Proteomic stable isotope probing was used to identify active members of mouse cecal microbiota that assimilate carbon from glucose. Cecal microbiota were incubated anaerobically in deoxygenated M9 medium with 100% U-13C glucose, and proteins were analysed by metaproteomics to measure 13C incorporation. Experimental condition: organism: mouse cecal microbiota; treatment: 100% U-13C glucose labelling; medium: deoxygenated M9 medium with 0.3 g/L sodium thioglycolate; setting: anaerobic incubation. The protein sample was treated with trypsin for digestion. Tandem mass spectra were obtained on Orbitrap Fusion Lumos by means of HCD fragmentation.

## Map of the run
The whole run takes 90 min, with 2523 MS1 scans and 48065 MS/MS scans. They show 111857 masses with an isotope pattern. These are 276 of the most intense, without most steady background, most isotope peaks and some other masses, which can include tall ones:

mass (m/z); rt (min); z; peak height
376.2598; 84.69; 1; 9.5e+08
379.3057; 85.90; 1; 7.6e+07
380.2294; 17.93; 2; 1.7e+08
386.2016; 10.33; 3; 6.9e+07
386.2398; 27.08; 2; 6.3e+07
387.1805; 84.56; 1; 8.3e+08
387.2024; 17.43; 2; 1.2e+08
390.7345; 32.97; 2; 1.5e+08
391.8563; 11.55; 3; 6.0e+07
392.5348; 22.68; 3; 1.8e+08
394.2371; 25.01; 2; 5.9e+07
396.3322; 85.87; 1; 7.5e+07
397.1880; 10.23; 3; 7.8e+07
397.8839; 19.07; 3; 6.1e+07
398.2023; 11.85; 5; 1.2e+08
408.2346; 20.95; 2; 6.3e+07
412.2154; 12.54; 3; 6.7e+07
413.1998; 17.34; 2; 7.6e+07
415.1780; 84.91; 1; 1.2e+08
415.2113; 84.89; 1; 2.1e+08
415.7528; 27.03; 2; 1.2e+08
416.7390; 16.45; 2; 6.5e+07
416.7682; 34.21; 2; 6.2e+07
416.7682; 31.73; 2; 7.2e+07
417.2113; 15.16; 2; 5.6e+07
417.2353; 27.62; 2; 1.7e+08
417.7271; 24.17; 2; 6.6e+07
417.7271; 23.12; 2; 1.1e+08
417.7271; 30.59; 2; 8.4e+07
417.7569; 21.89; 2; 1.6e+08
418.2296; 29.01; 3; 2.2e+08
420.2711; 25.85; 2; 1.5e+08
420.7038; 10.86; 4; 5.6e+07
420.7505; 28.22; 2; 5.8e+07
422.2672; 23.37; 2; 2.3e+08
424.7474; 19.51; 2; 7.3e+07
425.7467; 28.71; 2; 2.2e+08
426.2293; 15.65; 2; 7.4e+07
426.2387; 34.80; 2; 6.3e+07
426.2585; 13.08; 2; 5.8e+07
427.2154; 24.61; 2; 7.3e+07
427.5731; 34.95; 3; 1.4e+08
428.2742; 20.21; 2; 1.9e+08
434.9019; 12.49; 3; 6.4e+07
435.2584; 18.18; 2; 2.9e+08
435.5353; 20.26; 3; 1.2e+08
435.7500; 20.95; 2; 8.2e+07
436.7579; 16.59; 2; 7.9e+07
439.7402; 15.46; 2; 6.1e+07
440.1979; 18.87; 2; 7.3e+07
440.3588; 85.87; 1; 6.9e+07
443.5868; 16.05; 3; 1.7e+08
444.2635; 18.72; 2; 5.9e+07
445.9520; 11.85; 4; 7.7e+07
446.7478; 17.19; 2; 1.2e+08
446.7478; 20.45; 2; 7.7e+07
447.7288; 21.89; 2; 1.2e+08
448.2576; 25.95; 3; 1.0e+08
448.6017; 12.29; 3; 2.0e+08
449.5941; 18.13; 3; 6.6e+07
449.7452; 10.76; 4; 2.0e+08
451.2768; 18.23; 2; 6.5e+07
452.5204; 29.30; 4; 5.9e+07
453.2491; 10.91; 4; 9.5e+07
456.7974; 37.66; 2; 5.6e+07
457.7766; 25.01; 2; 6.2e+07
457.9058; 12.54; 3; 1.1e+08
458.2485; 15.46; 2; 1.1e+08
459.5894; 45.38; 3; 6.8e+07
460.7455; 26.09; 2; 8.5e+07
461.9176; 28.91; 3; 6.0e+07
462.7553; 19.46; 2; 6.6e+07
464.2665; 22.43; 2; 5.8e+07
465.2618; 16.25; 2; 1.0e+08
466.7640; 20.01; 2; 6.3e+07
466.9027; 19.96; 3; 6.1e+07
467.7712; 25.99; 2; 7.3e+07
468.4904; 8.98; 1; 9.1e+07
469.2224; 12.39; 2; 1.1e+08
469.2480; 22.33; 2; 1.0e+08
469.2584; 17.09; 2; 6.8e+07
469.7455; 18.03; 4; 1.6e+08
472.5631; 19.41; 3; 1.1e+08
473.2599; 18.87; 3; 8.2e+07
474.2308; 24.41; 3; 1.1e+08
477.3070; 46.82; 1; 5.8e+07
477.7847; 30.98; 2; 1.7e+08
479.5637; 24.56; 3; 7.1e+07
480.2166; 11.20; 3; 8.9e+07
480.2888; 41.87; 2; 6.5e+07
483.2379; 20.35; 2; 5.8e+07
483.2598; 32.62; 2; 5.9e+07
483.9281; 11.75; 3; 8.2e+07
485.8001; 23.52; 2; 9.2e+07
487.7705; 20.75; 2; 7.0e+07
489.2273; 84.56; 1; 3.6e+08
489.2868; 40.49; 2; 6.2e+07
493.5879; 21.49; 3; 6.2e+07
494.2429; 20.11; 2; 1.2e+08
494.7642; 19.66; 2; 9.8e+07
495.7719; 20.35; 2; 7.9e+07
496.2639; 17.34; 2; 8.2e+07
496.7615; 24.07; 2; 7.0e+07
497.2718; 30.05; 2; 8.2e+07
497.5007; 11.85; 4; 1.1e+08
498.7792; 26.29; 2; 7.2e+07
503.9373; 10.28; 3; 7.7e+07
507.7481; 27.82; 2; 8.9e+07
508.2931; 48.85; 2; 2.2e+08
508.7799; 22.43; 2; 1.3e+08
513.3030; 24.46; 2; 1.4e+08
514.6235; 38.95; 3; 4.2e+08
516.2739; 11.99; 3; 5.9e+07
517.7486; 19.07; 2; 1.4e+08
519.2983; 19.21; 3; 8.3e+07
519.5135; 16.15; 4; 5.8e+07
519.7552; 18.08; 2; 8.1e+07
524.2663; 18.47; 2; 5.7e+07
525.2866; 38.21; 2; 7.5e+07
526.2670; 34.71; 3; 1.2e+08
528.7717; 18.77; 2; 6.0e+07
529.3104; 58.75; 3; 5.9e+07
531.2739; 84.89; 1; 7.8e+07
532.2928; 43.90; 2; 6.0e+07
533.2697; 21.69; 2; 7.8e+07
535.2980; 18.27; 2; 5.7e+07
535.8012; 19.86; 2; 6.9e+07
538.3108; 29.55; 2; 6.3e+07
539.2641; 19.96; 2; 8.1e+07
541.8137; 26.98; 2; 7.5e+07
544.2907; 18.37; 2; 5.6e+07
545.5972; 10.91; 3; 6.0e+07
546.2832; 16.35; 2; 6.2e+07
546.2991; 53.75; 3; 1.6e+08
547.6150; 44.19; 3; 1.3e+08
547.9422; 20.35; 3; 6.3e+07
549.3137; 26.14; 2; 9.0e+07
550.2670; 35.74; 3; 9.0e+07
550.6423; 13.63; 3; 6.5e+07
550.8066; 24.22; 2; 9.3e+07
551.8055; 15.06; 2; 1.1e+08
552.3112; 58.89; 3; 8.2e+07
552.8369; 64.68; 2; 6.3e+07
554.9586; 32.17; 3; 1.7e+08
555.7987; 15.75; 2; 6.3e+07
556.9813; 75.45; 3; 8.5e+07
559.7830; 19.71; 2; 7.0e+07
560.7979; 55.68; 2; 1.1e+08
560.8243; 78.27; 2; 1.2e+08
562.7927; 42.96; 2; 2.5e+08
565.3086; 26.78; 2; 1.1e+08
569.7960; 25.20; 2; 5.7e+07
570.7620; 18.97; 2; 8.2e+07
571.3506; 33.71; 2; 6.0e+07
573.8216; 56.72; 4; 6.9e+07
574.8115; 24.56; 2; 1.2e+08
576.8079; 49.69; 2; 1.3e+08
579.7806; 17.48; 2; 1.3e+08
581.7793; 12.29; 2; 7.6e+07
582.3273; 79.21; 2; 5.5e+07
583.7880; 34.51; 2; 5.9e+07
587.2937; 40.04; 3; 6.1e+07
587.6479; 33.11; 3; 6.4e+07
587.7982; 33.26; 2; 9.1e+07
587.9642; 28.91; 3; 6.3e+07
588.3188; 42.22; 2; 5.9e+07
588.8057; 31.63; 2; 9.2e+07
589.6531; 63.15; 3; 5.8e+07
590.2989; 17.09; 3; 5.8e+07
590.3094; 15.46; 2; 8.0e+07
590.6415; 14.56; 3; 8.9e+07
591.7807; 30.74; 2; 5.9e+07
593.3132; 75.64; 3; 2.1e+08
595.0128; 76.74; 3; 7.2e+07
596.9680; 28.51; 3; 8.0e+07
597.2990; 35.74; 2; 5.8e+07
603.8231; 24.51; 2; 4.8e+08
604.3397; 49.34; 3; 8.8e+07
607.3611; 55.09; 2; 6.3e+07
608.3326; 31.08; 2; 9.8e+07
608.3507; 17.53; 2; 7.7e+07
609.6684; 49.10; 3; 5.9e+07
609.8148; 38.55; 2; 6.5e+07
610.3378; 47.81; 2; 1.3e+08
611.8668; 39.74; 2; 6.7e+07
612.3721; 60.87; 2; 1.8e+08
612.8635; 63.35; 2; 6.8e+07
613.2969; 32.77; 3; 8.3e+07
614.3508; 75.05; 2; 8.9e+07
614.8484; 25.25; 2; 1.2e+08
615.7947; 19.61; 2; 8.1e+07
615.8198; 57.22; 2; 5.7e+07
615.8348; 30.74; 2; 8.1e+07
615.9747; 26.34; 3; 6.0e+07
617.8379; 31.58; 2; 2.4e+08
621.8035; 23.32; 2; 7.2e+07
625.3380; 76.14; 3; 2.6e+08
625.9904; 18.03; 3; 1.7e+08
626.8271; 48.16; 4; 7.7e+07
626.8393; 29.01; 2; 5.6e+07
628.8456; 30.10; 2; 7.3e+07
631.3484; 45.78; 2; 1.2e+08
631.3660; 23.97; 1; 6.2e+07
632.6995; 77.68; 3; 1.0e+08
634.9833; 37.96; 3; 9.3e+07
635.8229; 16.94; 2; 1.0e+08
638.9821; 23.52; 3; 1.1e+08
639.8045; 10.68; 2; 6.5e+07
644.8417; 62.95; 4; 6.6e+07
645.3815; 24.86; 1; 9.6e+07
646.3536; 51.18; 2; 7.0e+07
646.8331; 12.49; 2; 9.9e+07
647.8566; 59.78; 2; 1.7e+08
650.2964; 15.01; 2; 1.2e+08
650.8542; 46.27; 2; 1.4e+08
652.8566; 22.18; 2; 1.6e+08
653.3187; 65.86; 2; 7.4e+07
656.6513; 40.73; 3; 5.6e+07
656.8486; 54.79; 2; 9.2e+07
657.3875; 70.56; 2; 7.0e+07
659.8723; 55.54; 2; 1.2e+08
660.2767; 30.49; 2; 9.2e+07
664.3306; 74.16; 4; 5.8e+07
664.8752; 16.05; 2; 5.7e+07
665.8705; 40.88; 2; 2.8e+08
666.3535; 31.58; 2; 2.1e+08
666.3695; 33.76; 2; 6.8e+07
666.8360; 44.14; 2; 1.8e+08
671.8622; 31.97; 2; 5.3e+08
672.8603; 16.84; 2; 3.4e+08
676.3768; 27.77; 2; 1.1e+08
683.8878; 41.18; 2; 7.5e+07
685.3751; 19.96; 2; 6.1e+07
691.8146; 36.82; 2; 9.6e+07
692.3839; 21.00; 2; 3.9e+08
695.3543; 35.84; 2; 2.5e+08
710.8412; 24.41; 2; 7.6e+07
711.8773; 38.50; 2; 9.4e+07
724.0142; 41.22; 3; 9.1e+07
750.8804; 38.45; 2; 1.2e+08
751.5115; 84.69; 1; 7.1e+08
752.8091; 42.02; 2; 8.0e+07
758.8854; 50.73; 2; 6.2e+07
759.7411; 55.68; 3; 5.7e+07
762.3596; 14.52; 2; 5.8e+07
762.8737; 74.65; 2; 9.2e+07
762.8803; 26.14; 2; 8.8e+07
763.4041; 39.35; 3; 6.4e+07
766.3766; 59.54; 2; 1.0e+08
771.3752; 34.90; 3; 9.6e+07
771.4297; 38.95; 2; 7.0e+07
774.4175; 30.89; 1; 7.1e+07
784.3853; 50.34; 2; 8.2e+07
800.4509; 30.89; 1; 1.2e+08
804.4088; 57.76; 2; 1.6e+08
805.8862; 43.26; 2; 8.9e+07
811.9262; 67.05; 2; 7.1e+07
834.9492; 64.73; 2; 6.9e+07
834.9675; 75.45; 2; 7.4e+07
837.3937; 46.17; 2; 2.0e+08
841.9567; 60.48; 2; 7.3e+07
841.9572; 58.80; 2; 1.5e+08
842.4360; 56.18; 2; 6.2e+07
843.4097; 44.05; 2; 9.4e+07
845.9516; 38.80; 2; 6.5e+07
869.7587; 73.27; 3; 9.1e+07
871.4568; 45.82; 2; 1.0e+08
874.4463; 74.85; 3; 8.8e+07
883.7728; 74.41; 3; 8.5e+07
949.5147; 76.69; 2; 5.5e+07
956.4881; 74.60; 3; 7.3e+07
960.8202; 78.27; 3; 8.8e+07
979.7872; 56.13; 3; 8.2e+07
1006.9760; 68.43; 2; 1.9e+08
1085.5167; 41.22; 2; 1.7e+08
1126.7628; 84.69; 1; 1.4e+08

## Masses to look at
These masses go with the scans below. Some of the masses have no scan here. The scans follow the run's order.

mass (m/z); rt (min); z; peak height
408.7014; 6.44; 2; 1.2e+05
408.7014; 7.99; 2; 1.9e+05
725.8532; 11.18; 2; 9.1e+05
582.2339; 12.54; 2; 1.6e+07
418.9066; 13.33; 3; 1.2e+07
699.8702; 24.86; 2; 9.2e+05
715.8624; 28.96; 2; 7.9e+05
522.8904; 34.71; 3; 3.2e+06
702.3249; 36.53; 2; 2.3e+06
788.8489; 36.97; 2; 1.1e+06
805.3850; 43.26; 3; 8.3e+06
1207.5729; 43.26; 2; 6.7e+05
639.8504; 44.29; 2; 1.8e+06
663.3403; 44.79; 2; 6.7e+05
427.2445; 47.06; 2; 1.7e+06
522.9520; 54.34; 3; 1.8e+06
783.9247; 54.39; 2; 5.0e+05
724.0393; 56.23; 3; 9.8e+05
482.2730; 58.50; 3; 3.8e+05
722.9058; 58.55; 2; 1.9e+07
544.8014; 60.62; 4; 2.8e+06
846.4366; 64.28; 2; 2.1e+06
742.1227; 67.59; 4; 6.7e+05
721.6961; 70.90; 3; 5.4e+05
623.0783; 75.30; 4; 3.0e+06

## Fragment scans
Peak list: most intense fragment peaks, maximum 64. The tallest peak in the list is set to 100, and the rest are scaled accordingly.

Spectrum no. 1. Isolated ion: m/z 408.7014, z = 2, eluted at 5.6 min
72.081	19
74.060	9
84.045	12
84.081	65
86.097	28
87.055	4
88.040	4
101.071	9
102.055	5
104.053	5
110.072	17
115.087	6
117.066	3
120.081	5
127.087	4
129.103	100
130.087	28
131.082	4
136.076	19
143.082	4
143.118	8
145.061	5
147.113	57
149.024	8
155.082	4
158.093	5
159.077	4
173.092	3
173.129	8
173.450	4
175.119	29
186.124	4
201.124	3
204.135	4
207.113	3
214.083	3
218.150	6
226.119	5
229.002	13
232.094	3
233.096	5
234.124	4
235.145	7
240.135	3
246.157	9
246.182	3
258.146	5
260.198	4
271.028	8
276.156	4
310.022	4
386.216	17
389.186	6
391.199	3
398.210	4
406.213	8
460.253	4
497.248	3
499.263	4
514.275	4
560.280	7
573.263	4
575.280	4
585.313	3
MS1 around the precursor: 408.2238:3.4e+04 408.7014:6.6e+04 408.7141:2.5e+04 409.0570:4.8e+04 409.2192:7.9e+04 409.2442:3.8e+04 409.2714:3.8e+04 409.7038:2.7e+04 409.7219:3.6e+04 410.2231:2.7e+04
Ion assignments: 175.12 [y1]; 386.22 [y3]; 514.28 [y4]; 585.31 [y5]; 145.06 [b2]; 232.09 [b3]; 158.09 [y1-NH3]; 497.25 [y4-NH3]; 214.08 [b3-H2O]; 117.07 [a2]; 84.05 [imm(Q-NH3)]; 87.06 [imm(N)]; 101.07 [imm(Q)]
Proposed sequence: SGSAQPNR (prob. 90%)

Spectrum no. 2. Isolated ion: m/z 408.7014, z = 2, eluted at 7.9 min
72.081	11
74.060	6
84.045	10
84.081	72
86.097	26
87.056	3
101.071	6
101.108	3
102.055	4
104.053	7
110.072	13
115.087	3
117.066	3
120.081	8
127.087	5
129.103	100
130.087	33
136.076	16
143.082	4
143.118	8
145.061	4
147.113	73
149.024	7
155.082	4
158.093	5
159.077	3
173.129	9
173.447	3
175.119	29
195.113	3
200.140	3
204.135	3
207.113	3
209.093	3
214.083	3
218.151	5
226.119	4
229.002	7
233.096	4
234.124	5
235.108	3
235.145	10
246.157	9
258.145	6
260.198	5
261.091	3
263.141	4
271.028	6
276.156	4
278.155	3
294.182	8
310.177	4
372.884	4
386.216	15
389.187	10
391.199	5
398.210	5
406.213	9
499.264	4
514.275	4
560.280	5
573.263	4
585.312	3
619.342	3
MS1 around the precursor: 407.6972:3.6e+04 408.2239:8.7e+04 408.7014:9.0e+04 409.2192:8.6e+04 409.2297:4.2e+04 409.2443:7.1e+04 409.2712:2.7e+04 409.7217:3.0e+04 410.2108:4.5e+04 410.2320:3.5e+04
Same precursor as scan 1, but 2 min later. Recurring here: that scan's b2, y1, y3, y4 and y5.
Ion assignments: 175.12 [y1]; 386.22 [y3]; 514.28 [y4]; 585.31 [y5]; 145.06 [b2]; 158.09 [y1-NH3]; 214.08 [b3-H2O]; 117.07 [a2]; 84.05 [imm(Q-NH3)]; 87.06 [imm(N)]; 101.07 [imm(Q)]
Proposed sequence: SGSAQPNR (prob. 90%)

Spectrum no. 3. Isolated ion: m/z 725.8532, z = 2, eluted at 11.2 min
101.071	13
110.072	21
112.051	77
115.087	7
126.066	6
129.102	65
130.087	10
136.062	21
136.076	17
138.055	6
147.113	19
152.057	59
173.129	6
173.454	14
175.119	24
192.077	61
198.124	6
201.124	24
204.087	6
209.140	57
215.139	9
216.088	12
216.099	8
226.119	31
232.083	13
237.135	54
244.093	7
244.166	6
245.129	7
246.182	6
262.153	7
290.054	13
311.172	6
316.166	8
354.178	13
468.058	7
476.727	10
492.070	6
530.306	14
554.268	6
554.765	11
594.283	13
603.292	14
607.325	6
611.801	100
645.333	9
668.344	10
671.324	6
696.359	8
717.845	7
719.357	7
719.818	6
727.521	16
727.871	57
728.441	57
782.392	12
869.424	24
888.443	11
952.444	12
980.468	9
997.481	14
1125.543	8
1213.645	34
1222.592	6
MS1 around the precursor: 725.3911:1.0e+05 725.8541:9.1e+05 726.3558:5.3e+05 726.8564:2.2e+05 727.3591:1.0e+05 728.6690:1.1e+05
Ion assignments: 175.12 [y1]; 530.31 [y5]; 645.33 [y6]; 782.39 [y7]; 869.42 [y8]; 997.48 [y9]; 1125.54 [y10]; 1222.59 [y11]; 611.80 [y11++]; 668.34 [y12++]; 554.27 [y10-H2O++]; 554.77 [y10-NH3++]; 603.29 [y11-NH3++]; 201.12 [a2]; 354.18 [int(PQQ)]; 101.07 [imm(Q)]; 110.07 [imm(H)]
Proposed sequence: DLPQQSHDAAVNR (prob. 99%)

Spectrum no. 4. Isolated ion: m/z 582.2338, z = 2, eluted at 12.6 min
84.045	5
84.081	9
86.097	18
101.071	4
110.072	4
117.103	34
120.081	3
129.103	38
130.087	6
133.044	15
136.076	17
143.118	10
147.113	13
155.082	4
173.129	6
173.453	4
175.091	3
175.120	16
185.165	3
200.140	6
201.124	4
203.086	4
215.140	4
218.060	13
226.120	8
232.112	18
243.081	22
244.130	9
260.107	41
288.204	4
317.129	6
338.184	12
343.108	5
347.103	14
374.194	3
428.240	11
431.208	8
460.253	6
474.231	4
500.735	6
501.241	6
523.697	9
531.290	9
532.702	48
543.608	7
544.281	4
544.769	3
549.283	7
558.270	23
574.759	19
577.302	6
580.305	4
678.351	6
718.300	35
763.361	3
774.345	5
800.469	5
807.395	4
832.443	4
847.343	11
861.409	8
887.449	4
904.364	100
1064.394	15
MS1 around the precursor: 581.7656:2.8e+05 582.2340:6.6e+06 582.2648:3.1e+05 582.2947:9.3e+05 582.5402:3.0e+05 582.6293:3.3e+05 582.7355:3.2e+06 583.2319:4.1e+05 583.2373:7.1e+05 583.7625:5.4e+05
Ion assignments: 175.12 [y1]; 338.18 [y2]; 558.27 [y4]; 718.30 [y5]; 847.34 [y6]; 904.36 [y7]; 1064.39 [y8]; 532.70 [y8++]; 260.11 [b2]; 317.13 [b3]; 523.70 [y8-H2O++]; 232.11 [a2]; 218.06 [int(C[Carbamidomethyl]G)]; 347.10 [int(C[Carbamidomethyl]GE)]; 84.05 [imm(E-H2O)]; 133.04 [imm(C(cam))]; 136.08 [imm(Y)]
Proposed sequence: VC[Carbamidomethyl]GEC[Carbamidomethyl]GYYR (prob. 99%)

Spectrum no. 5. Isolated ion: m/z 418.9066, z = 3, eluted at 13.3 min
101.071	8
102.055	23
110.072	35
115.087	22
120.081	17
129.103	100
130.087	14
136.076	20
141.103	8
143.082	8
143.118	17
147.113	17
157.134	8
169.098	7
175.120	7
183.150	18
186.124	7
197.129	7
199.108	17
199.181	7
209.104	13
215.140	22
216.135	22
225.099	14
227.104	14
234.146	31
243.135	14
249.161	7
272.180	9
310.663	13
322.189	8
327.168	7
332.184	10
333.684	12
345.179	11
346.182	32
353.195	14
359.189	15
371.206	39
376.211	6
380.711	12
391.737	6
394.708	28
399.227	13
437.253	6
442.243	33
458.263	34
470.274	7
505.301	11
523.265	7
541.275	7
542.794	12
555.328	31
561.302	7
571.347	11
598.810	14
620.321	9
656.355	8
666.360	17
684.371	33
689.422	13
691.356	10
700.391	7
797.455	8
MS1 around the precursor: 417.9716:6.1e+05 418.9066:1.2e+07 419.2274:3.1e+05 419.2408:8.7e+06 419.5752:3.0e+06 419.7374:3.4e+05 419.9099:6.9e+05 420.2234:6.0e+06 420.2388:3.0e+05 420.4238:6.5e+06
Ion assignments: no ion series assigned
Proposed sequence: unidentified

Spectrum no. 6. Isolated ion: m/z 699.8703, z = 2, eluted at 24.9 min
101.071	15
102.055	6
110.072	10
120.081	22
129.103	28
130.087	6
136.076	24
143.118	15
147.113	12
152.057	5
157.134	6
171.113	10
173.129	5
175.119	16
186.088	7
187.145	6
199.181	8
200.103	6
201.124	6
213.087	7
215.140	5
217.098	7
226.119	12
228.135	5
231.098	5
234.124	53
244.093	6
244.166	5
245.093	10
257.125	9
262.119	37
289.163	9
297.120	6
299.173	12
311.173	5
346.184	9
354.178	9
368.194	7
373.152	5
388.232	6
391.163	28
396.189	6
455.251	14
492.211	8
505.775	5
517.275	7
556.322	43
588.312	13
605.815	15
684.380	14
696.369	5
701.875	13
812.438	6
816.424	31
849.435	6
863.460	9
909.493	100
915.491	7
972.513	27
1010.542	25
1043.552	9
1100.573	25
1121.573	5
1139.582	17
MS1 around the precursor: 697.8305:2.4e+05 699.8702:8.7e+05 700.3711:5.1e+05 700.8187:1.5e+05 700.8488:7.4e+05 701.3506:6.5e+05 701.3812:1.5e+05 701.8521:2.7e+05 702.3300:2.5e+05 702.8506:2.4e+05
Ion assignments: 175.12 [y1]; 289.16 [y2]; 388.23 [y3]; 517.28 [y4]; 588.31 [y5]; 816.42 [y7]; 915.49 [y8]; 972.51 [y9]; 1043.55 [y10]; 1100.57 [y11]; 299.17 [b3]; 157.13 [a2]; 186.09 [int(GAG)]; 228.14 [int(AGV)]; 102.06 [imm(E)]
Proposed sequence: IANGAGVDIAEVNR (prob. 99%)

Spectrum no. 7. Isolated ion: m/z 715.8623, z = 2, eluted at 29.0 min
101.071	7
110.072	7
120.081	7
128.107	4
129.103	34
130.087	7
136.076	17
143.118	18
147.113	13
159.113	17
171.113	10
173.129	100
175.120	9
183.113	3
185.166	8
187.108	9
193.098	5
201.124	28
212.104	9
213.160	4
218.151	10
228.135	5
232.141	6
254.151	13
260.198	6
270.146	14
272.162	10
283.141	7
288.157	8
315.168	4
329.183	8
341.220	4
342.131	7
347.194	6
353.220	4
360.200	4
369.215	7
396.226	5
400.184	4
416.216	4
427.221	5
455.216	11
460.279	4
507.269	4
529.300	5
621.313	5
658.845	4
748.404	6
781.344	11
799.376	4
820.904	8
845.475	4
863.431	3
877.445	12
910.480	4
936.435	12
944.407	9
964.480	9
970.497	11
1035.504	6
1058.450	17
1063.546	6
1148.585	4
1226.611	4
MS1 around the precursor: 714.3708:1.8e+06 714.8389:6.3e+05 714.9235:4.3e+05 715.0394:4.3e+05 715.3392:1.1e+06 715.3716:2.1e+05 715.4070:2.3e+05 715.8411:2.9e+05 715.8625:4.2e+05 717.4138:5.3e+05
Ion assignments: 175.12 [y1]; 360.20 [y3]; 799.38 [y6]; 936.44 [y7]; 1035.50 [y8]; 1148.59 [y9]; 658.85 [y11++]; 212.10 [b2]; 283.14 [b3]; 396.23 [b4]; 110.07 [imm(H)]; 120.08 [imm(F)]; 136.08 [imm(Y)]
Proposed sequence: NPALVHEFYNAR (prob. 98%)

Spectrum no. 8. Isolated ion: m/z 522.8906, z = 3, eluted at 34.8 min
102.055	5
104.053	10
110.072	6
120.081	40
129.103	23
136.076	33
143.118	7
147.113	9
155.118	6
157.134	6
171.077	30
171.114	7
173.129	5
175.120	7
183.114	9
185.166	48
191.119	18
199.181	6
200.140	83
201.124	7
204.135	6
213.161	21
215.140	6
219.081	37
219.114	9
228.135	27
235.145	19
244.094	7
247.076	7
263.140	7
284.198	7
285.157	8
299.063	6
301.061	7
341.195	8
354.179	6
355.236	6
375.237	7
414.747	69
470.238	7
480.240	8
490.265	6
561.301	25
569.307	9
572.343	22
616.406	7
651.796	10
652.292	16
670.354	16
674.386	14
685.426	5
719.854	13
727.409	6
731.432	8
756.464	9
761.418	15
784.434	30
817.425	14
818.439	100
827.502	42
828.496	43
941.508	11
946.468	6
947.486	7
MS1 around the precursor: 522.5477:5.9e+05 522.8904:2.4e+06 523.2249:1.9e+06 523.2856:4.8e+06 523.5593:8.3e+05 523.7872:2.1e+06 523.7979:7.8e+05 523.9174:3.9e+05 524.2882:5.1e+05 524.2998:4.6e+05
Ion assignments: 147.11 [y1]; 204.14 [y2]; 341.20 [y3]; 470.24 [y4]; 569.31 [y5]; 285.16 [y5++]; 670.35 [y6]; 817.43 [y7]; 946.47 [y8]; 247.08 [b2]; 129.10 [y1-H2O]; 651.80 [y11-H2O++]; 652.29 [y11-NH3++]; 219.08 [a2]; 102.06 [imm(E)]; 104.05 [imm(M)]; 110.07 [imm(H)]; 120.08 [imm(F)]
Proposed sequence: DMQDMEFTVEHGK (prob. 99%)
Likely interfering peptide: NLGSIADLSR (2+), giving 175.12 [y1]; 228.14 [b2]; 375.24 [y3]; 490.27 [y4]; 561.30 [y5]; 674.39 [y6]; 761.42 [y7]; 818.44 [y8]

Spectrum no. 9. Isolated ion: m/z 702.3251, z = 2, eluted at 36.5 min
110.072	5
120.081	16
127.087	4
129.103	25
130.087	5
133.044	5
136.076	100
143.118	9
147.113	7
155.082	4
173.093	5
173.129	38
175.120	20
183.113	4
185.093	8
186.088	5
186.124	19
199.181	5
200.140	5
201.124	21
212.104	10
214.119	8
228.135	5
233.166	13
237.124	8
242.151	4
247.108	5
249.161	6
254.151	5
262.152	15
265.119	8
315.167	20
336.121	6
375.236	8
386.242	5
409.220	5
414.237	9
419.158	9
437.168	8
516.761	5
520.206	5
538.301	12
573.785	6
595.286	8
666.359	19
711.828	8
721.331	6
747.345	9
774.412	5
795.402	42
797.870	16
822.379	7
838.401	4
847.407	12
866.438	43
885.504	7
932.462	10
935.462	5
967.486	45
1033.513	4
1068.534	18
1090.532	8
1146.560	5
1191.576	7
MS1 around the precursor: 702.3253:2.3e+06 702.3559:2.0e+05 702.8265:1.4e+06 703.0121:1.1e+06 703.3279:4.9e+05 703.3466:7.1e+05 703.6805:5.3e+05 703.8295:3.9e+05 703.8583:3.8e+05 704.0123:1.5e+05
Ion assignments: 175.12 [y1]; 262.15 [y2]; 375.24 [y3]; 538.30 [y4]; 666.36 [y5]; 795.40 [y6]; 866.44 [y7]; 967.49 [y8]; 1068.53 [y9]; 336.12 [b3]; 437.17 [b4]; 419.16 [b4-H2O]; 520.21 [b5-H2O]; 155.08 [int(TA-H2O)]; 173.09 [int(TA)]; 173.13 [int(LS-CO)]; 183.11 [int(LS-H2O)]; 201.12 [int(LS)]; 237.12 [int(YT-CO)]; 247.11 [int(YT-H2O)]; 265.12 [int(YT)]; 136.08 [imm(Y)]
Proposed sequence: GDYTTAEQYLSR (prob. 99%)

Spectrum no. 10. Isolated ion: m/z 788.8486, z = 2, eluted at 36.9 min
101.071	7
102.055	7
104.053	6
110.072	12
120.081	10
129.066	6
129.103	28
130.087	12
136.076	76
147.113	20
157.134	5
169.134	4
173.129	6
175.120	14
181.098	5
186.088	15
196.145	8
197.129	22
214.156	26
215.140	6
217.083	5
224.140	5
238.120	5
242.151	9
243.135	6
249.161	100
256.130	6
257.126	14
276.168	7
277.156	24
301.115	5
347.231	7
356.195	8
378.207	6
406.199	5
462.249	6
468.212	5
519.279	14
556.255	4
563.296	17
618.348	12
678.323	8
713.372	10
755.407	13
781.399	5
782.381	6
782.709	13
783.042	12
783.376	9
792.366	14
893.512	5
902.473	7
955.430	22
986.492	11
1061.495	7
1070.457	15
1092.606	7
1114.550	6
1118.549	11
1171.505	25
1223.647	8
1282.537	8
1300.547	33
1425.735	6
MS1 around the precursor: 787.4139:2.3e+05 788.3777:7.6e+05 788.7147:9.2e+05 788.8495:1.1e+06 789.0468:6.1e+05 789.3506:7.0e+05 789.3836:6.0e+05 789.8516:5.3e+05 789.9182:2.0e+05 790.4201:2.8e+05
Ion assignments: 175.12 [y1]; 276.17 [y2]; 462.25 [y3]; 563.30 [y4]; 678.32 [y5]; 792.37 [y6]; 955.43 [y7]; 1070.46 [y8]; 1171.51 [y9]; 1300.55 [y10]; 277.16 [b2]; 406.20 [b3]; 1282.54 [y10-H2O]; 249.16 [a2]; 378.21 [a3]; 215.14 [int(IE-CO)]; 217.08 [int(TD)]; 243.14 [int(IE)]; 102.06 [imm(E)]; 136.08 [imm(Y)]
Proposed sequence: YIETDYNDTWTR (prob. 99%)

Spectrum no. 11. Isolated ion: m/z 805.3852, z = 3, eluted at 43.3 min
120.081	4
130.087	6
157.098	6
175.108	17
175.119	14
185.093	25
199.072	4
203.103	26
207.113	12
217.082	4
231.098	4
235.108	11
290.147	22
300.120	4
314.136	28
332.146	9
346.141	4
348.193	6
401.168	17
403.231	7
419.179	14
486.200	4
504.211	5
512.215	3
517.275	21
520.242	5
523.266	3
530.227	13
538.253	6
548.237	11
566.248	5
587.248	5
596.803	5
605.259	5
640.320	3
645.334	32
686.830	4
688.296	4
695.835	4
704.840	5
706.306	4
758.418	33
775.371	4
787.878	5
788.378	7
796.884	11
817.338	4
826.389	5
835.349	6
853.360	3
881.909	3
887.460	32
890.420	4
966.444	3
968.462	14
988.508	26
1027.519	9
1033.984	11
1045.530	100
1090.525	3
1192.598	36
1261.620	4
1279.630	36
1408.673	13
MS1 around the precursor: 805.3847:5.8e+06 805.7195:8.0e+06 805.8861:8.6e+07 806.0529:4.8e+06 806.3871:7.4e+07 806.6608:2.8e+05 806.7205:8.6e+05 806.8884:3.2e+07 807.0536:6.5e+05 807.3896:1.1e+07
Ion assignments: 175.12 [y1]; 523.27 [y4]; 826.39 [y15++]; 890.42 [y16++]; 968.46 [y18++]; 1033.98 [y19++]; 1090.53 [y20++]; 235.11 [b2]; 348.19 [b3]; 881.91 [y16-NH3++]; 207.11 [a2]
Proposed sequence: AYIMGVQTGLNAAKEDNDAYNR (prob. 90%)

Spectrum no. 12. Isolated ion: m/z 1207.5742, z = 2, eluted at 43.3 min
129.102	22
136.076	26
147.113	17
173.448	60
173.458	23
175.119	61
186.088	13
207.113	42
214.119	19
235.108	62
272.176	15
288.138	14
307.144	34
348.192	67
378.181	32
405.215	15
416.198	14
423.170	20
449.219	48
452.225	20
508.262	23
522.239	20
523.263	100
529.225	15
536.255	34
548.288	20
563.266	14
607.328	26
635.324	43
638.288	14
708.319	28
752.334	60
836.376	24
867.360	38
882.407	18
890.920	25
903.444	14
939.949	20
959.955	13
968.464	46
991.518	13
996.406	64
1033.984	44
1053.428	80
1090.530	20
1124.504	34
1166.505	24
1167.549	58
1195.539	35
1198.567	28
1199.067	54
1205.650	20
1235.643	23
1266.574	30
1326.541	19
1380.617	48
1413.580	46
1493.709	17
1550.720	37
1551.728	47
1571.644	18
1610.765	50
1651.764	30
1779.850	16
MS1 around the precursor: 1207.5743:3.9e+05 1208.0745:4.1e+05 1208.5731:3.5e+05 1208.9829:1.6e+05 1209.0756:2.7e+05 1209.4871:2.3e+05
Same neutral mass as scan 11, at another charge and at about the same time. Recurring here: scan 11's b2, b3, y1, y4, y18++, y19++ and y20++.
Ion assignments: 175.12 [y1]; 452.23 [y3]; 523.26 [y4]; 638.29 [y5]; 752.33 [y6]; 867.36 [y7]; 996.41 [y8]; 1124.50 [y9]; 1195.54 [y10]; 1266.57 [y11]; 1380.62 [y12]; 1493.71 [y13]; 1550.72 [y14]; 1651.76 [y15]; 939.95 [y17++]; 968.46 [y18++]; 1033.98 [y19++]; 1090.53 [y20++]; 235.11 [b2]; 348.19 [b3]; 536.26 [b5]; 635.32 [b6]; 959.96 [y18-NH3++]; 903.44 [b9-H2O]; 207.11 [a2]; 508.26 [a5]; 607.33 [a6]; 1198.57 [precursor-H2O++]; 1199.07 [precursor-NH3++]; 186.09 [int(NA)]; 288.14 [int(MGV)]; 416.20 [int(MGVQ)]; 136.08 [imm(Y)]; 1551.73 [y14 13C]
Proposed sequence: AYIMGVQTGLNAAKEDNDAYNR (prob. 99%)

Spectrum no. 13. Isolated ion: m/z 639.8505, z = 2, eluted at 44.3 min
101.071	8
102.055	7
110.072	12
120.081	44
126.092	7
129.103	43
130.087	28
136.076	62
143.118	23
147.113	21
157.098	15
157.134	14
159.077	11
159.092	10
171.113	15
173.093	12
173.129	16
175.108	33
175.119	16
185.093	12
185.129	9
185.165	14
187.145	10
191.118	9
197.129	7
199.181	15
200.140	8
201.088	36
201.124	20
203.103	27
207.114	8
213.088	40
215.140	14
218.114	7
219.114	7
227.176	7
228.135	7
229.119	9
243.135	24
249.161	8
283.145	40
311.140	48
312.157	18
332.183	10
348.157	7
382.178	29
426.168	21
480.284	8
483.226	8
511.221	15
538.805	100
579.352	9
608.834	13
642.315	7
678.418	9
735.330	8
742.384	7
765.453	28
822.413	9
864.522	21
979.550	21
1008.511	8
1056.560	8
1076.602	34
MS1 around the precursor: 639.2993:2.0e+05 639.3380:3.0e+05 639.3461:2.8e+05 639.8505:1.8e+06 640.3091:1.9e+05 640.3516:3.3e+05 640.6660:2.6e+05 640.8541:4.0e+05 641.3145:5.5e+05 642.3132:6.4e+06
Ion assignments: 147.11 [y1]; 480.28 [y4]; 579.35 [y5]; 678.42 [y6]; 765.45 [y7]; 864.52 [y8]; 979.55 [y9]; 1076.60 [y10]; 538.81 [y10++]; 203.10 [b2]; 129.10 [y1-H2O]; 130.09 [y1-NH3]; 185.09 [b2-H2O]; 175.11 [a2]; 312.16 [int(PDV)]; 136.08 [imm(Y)]
Proposed sequence: TTPDVSVVYGLK (prob. 99%)

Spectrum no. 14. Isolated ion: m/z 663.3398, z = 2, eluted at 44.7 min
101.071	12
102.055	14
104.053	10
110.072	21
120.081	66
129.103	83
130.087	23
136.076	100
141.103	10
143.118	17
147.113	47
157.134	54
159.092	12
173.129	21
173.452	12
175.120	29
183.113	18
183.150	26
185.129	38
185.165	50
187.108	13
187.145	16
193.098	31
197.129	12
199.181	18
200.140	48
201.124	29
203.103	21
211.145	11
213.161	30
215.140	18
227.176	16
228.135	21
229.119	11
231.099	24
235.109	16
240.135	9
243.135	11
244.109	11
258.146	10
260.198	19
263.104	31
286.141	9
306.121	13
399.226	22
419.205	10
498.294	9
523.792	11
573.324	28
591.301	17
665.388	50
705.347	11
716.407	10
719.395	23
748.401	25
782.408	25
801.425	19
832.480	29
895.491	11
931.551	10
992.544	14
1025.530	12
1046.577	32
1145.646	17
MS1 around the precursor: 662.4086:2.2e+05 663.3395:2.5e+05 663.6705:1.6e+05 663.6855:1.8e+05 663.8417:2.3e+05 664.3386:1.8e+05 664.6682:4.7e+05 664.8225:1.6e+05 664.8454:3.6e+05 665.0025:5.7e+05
Ion assignments: 147.11 [y1]; 782.41 [y7]; 895.49 [y8]; 992.54 [y9]; 263.10 [b2]; 129.10 [y1-H2O]; 130.09 [y1-NH3]; 235.11 [a2]; 120.08 [imm(F)]; 136.08 [imm(Y)]
Proposed sequence: FDAPIGYISNTK (prob. 85%)

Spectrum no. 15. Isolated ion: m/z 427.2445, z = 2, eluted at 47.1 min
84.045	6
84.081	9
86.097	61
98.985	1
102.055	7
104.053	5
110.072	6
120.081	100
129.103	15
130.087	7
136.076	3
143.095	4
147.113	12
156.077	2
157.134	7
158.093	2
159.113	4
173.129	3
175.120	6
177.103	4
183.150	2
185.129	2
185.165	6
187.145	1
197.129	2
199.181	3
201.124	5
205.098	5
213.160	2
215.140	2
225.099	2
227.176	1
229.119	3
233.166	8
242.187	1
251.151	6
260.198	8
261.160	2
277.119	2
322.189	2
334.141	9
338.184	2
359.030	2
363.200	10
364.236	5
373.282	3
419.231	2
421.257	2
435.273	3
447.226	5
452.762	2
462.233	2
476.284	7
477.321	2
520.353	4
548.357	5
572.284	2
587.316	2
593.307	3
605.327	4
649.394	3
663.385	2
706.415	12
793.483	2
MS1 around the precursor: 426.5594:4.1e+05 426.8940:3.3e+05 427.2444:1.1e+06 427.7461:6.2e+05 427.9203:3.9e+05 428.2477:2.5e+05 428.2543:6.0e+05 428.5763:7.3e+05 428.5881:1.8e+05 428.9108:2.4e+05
Ion assignments: 147.11 [y1]; 260.20 [y2]; 373.28 [y3]; 520.35 [y4]; 649.39 [y5]; 706.42 [y6]; 205.10 [b2]; 334.14 [b3]; 129.10 [y1-H2O]; 130.09 [y1-NH3]; 242.19 [y2-H2O]; 177.10 [a2]; 199.18 [int(IL-CO)]; 227.18 [int(IL)]; 233.17 [int(FI-CO)]; 261.16 [int(FI)]; 277.12 [int(EF)]; 447.23 [int(GEFI)]; 84.05 [imm(E-H2O)]; 84.08 [imm(K-NH3)]; 86.10 [imm(L/I)]; 102.06 [imm(E)]; 120.08 [imm(F)]
Proposed sequence: FGEFILK (prob. 99%)

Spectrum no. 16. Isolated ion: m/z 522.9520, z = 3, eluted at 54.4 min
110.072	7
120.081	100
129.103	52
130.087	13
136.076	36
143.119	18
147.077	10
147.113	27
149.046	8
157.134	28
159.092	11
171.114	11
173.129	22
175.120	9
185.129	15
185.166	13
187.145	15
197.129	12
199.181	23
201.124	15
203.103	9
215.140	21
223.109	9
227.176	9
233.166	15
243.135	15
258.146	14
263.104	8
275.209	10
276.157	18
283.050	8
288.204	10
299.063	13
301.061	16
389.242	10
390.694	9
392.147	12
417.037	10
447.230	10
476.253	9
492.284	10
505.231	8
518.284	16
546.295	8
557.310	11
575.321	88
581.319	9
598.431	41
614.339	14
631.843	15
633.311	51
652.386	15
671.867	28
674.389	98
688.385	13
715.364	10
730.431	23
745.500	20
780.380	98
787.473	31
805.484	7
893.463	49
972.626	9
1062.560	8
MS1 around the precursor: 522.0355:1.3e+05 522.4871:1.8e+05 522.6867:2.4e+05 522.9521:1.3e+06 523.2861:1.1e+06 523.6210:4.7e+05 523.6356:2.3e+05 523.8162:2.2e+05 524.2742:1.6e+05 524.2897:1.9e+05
Ion assignments: 147.11 [y1]; 276.16 [y2]; 389.24 [y3]; 518.28 [y4]; 633.31 [y5]; 780.38 [y6]; 390.69 [y6++]; 893.46 [y7]; 476.25 [b4]; 575.32 [b5]; 674.39 [b6]; 787.47 [b7]; 129.10 [y1-H2O]; 130.09 [y1-NH3]; 258.15 [y2-H2O]; 557.31 [b5-H2O]; 215.14 [int(EI-CO)]; 243.14 [int(EI)]; 263.10 [int(FD)]; 392.15 [int(FDE)]; 505.23 [int(LFDE)]; 546.30 [int(PYSVV)]; 120.08 [imm(F)]; 136.08 [imm(Y)]
Proposed sequence: KPYSVVLFDEIEK (prob. 99%)

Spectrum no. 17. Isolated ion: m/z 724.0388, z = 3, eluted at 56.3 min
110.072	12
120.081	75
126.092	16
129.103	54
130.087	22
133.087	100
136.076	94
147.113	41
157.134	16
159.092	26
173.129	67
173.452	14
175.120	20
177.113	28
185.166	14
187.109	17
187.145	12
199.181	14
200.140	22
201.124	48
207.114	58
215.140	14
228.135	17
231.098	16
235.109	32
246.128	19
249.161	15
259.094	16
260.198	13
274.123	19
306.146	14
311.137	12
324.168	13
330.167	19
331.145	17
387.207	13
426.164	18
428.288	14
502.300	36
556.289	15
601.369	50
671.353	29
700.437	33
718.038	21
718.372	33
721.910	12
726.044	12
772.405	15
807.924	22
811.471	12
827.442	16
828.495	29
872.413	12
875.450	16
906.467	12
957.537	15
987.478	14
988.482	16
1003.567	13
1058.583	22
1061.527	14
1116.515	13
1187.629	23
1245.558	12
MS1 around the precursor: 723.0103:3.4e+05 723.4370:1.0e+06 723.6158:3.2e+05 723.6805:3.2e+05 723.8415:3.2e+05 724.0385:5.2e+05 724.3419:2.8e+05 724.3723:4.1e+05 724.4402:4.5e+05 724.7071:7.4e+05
Ion assignments: no ion series assigned
Proposed sequence: no confident match

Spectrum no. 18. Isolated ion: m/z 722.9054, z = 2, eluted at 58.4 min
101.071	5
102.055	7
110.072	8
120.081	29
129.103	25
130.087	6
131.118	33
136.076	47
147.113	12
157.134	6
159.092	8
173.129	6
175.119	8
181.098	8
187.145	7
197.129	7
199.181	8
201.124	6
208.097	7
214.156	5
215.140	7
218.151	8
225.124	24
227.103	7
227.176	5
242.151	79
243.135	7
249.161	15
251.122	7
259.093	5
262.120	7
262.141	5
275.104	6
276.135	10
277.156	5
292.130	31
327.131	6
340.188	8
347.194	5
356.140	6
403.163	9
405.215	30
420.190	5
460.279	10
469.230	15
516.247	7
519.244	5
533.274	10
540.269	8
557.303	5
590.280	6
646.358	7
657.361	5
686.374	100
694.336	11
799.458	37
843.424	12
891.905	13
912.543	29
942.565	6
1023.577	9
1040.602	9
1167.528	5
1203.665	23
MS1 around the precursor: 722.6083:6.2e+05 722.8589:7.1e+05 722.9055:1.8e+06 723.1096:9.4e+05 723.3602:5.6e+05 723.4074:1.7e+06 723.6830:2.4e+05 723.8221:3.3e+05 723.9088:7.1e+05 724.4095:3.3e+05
Ion assignments: 147.11 [y1]; 218.15 [y2]; 347.19 [y3]; 460.28 [y4]; 686.37 [y6]; 799.46 [y7]; 912.54 [y8]; 1040.60 [y9]; 1203.67 [y10]; 242.15 [b2]; 405.22 [b3]; 533.27 [b4]; 646.36 [b5]; 129.10 [y1-H2O]; 130.09 [y1-NH3]; 201.12 [y2-NH3]; 1023.58 [y9-NH3]; 657.36 [y11-H2O++]; 225.12 [b2-NH3]; 516.25 [b4-NH3]; 214.16 [a2]; 199.18 [int(II-CO)]; 215.14 [int(EL-CO)]; 227.10 [int(PE)]; 227.18 [int(II)]; 243.14 [int(EL)]; 292.13 [int(QY)]; 340.19 [int(IPE)]; 420.19 [int(QYQ)]; 469.23 [int(PELE)]; 540.27 [int(PELEA)]; 101.07 [imm(Q)]; 102.06 [imm(E)]; 136.08 [imm(Y)]
Proposed sequence: LQYQIIPELEAK (prob. 99%)

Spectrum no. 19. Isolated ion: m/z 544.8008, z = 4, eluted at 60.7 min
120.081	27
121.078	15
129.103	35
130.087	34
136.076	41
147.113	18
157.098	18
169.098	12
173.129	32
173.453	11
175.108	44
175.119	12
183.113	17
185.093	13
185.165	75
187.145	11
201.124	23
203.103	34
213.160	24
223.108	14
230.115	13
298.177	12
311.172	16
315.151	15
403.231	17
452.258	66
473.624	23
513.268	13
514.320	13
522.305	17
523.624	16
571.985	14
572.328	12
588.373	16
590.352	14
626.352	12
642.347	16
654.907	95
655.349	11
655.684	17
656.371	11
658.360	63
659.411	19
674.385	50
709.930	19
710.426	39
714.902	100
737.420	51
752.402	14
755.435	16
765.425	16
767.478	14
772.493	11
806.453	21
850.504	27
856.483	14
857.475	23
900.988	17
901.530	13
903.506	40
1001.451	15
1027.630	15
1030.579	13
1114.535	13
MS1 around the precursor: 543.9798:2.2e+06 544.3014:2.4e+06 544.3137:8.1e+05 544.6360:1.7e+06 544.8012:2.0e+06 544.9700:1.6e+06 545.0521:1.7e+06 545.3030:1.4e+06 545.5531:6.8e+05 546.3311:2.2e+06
Ion assignments: 147.11 [y1]; 590.35 [y5]; 737.42 [y6]; 850.50 [y7]; 752.40 [y14++]; 857.48 [y16++]; 571.99 [y16+++]; 900.99 [y17++]; 655.35 [y18+++]; 213.16 [b2]; 129.10 [y1-H2O]; 130.09 [y1-NH3]; 185.17 [a2]; 298.18 [int(SPI)]; 120.08 [imm(F)]; 136.08 [imm(Y)]; 655.68 [y18+++ 13C]
Proposed sequence: IVYSPIHGTGGMLIFDSLKK (prob. 90%)
Likely interfering peptide: TTLGDLEELAALKEK (3+), giving 203.10 [b2]; 588.37 [y5]; 659.41 [y6]; 772.49 [y7]; 1030.58 [y9]

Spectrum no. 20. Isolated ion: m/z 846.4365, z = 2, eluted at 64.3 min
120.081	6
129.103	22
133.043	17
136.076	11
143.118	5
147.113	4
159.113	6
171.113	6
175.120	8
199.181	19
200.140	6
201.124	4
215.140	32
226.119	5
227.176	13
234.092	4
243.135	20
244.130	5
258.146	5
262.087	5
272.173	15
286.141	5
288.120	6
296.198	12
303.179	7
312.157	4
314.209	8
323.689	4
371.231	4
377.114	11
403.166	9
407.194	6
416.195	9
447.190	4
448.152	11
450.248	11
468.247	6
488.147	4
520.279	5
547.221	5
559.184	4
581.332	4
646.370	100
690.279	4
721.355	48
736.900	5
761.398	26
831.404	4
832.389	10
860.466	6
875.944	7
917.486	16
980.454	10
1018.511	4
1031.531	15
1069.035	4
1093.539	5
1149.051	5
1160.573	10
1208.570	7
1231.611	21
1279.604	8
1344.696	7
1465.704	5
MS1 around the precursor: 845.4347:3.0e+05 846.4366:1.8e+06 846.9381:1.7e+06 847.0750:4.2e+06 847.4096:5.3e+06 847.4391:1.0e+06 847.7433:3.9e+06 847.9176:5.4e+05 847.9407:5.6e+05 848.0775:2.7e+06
Ion assignments: 147.11 [y1]; 721.36 [y6]; 980.45 [y8]; 1093.54 [y9]; 1208.57 [y10]; 1279.60 [y11]; 1465.70 [y13]; 227.18 [b2]; 314.21 [b3]; 129.10 [y1-H2O]; 258.15 [y2-NH3]; 831.40 [y7-H2O]; 832.39 [y7-NH3]; 296.20 [b3-H2O]; 581.33 [b6-H2O]; 199.18 [a2]; 286.14 [int(VAD)]; 371.23 [int(LSVA)]; 447.19 [int(PGYE)]; 136.08 [imm(Y)]
Proposed sequence: ILSVADLMQPGYEQK (prob. 99%)

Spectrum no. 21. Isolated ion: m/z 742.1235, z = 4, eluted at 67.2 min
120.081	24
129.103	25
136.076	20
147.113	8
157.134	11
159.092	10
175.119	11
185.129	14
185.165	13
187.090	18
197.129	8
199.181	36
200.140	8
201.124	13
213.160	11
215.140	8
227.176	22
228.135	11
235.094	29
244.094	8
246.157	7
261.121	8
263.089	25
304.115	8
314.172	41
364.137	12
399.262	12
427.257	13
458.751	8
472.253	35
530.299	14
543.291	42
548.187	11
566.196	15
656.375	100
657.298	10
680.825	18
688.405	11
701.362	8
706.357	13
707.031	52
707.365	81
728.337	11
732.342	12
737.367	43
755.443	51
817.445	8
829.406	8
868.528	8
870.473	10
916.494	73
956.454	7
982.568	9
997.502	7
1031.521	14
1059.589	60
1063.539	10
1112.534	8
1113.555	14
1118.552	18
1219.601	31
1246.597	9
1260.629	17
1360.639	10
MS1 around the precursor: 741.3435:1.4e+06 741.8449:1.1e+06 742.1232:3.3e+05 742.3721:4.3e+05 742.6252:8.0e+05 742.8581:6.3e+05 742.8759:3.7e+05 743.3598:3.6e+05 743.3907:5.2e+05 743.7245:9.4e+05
Ion assignments: 175.12 [y1]; 657.30 [y5]; 728.34 [y6]; 956.45 [y8]; 1112.53 [y10]; 829.41 [y14++]; 227.18 [b2]; 199.18 [a2]; 120.08 [imm(F)]; 136.08 [imm(Y)]; 159.09 [imm(W)]
Proposed sequence: ILEESGKKFEFPVYWGVDLASEHER (prob. 90%)

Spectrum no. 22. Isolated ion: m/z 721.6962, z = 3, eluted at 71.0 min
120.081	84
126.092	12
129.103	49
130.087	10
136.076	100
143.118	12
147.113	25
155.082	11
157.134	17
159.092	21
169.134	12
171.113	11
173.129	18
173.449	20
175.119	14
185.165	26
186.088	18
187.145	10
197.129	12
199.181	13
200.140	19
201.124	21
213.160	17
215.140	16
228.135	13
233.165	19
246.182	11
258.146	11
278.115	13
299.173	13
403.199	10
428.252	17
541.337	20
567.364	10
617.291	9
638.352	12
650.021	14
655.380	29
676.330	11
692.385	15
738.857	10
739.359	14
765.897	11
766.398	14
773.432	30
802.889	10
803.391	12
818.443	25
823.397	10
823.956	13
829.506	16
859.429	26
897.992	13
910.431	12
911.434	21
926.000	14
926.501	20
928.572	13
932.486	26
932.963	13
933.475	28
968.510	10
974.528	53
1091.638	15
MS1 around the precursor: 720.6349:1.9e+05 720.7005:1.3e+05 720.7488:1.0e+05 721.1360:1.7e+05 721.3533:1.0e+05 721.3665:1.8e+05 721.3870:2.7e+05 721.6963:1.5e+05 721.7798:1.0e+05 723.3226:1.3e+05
Ion assignments: 175.12 [y1]; 617.29 [y5]; 738.86 [y13++]; 802.89 [y14++]; 859.43 [y15++]; 932.96 [y16++]; 186.09 [b2]; 299.17 [b3]; 120.08 [imm(F)]; 739.36 [y13++ 13C]; 803.39 [y14++ 13C]
Proposed sequence: ANLFLQAMIDTAKEPEESR (prob. 90%)

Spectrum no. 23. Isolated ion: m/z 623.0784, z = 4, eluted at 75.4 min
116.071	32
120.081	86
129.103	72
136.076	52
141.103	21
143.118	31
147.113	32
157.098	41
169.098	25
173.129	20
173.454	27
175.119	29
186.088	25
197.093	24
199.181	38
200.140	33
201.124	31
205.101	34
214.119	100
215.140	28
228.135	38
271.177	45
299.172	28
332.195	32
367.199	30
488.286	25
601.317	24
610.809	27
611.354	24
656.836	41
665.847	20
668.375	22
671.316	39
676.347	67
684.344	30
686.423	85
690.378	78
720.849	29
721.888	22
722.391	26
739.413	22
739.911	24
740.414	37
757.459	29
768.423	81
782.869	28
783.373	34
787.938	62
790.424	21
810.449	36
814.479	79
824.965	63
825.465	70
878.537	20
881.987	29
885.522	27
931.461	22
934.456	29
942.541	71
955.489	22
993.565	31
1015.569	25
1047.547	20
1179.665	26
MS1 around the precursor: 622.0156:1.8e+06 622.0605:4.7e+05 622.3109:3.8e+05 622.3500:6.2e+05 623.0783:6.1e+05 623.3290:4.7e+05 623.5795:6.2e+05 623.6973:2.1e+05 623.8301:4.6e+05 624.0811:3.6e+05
Ion assignments: 147.11 [y1]; 955.49 [y9]; 601.32 [y11++]; 721.89 [y13++]; 934.46 [b8]; 1047.55 [b9]; 129.10 [y1-H2O]; 200.14 [y2-H2O]; 201.12 [y2-NH3]; 271.18 [y3-H2O]; 656.84 [y12-NH3++]; 120.08 [imm(F)]; 722.39 [y13++ 13C]
Proposed sequence: FKELDETALLQFVTEHEIGAAK (prob. 60%)

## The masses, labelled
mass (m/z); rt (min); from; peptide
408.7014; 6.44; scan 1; SGSAQPNR
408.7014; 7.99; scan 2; SGSAQPNR
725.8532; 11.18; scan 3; DLPQQSHDAAVNR
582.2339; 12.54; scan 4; VC[Carbamidomethyl]GEC[Carbamidomethyl]GYYR
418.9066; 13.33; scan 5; unlabelled
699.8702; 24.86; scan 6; IANGAGVDIAEVNR
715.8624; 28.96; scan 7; NPALVHEFYNAR
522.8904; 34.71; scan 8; DMQDMEFTVEHGK
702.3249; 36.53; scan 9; GDYTTAEQYLSR
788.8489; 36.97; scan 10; YIETDYNDTWTR
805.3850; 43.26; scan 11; AYIMGVQTGLNAAKEDNDAYNR
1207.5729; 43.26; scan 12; AYIMGVQTGLNAAKEDNDAYNR
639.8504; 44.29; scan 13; TTPDVSVVYGLK
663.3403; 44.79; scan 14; FDAPIGYISNTK
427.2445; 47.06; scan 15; FGEFILK
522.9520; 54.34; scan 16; KPYSVVLFDEIEK
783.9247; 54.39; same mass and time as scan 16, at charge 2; KPYSVVLFDEIEK
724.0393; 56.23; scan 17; unlabelled
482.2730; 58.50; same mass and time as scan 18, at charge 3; LQYQIIPELEAK
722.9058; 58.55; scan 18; LQYQIIPELEAK
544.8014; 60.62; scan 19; IVYSPIHGTGGMLIFDSLKK
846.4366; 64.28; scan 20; ILSVADLMQPGYEQK
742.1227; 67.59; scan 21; ILEESGKKFEFPVYWGVDLASEHER
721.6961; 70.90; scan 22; ANLFLQAMIDTAKEPEESR
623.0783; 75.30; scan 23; FKELDETALLQFVTEHEIGAAK (uncertain)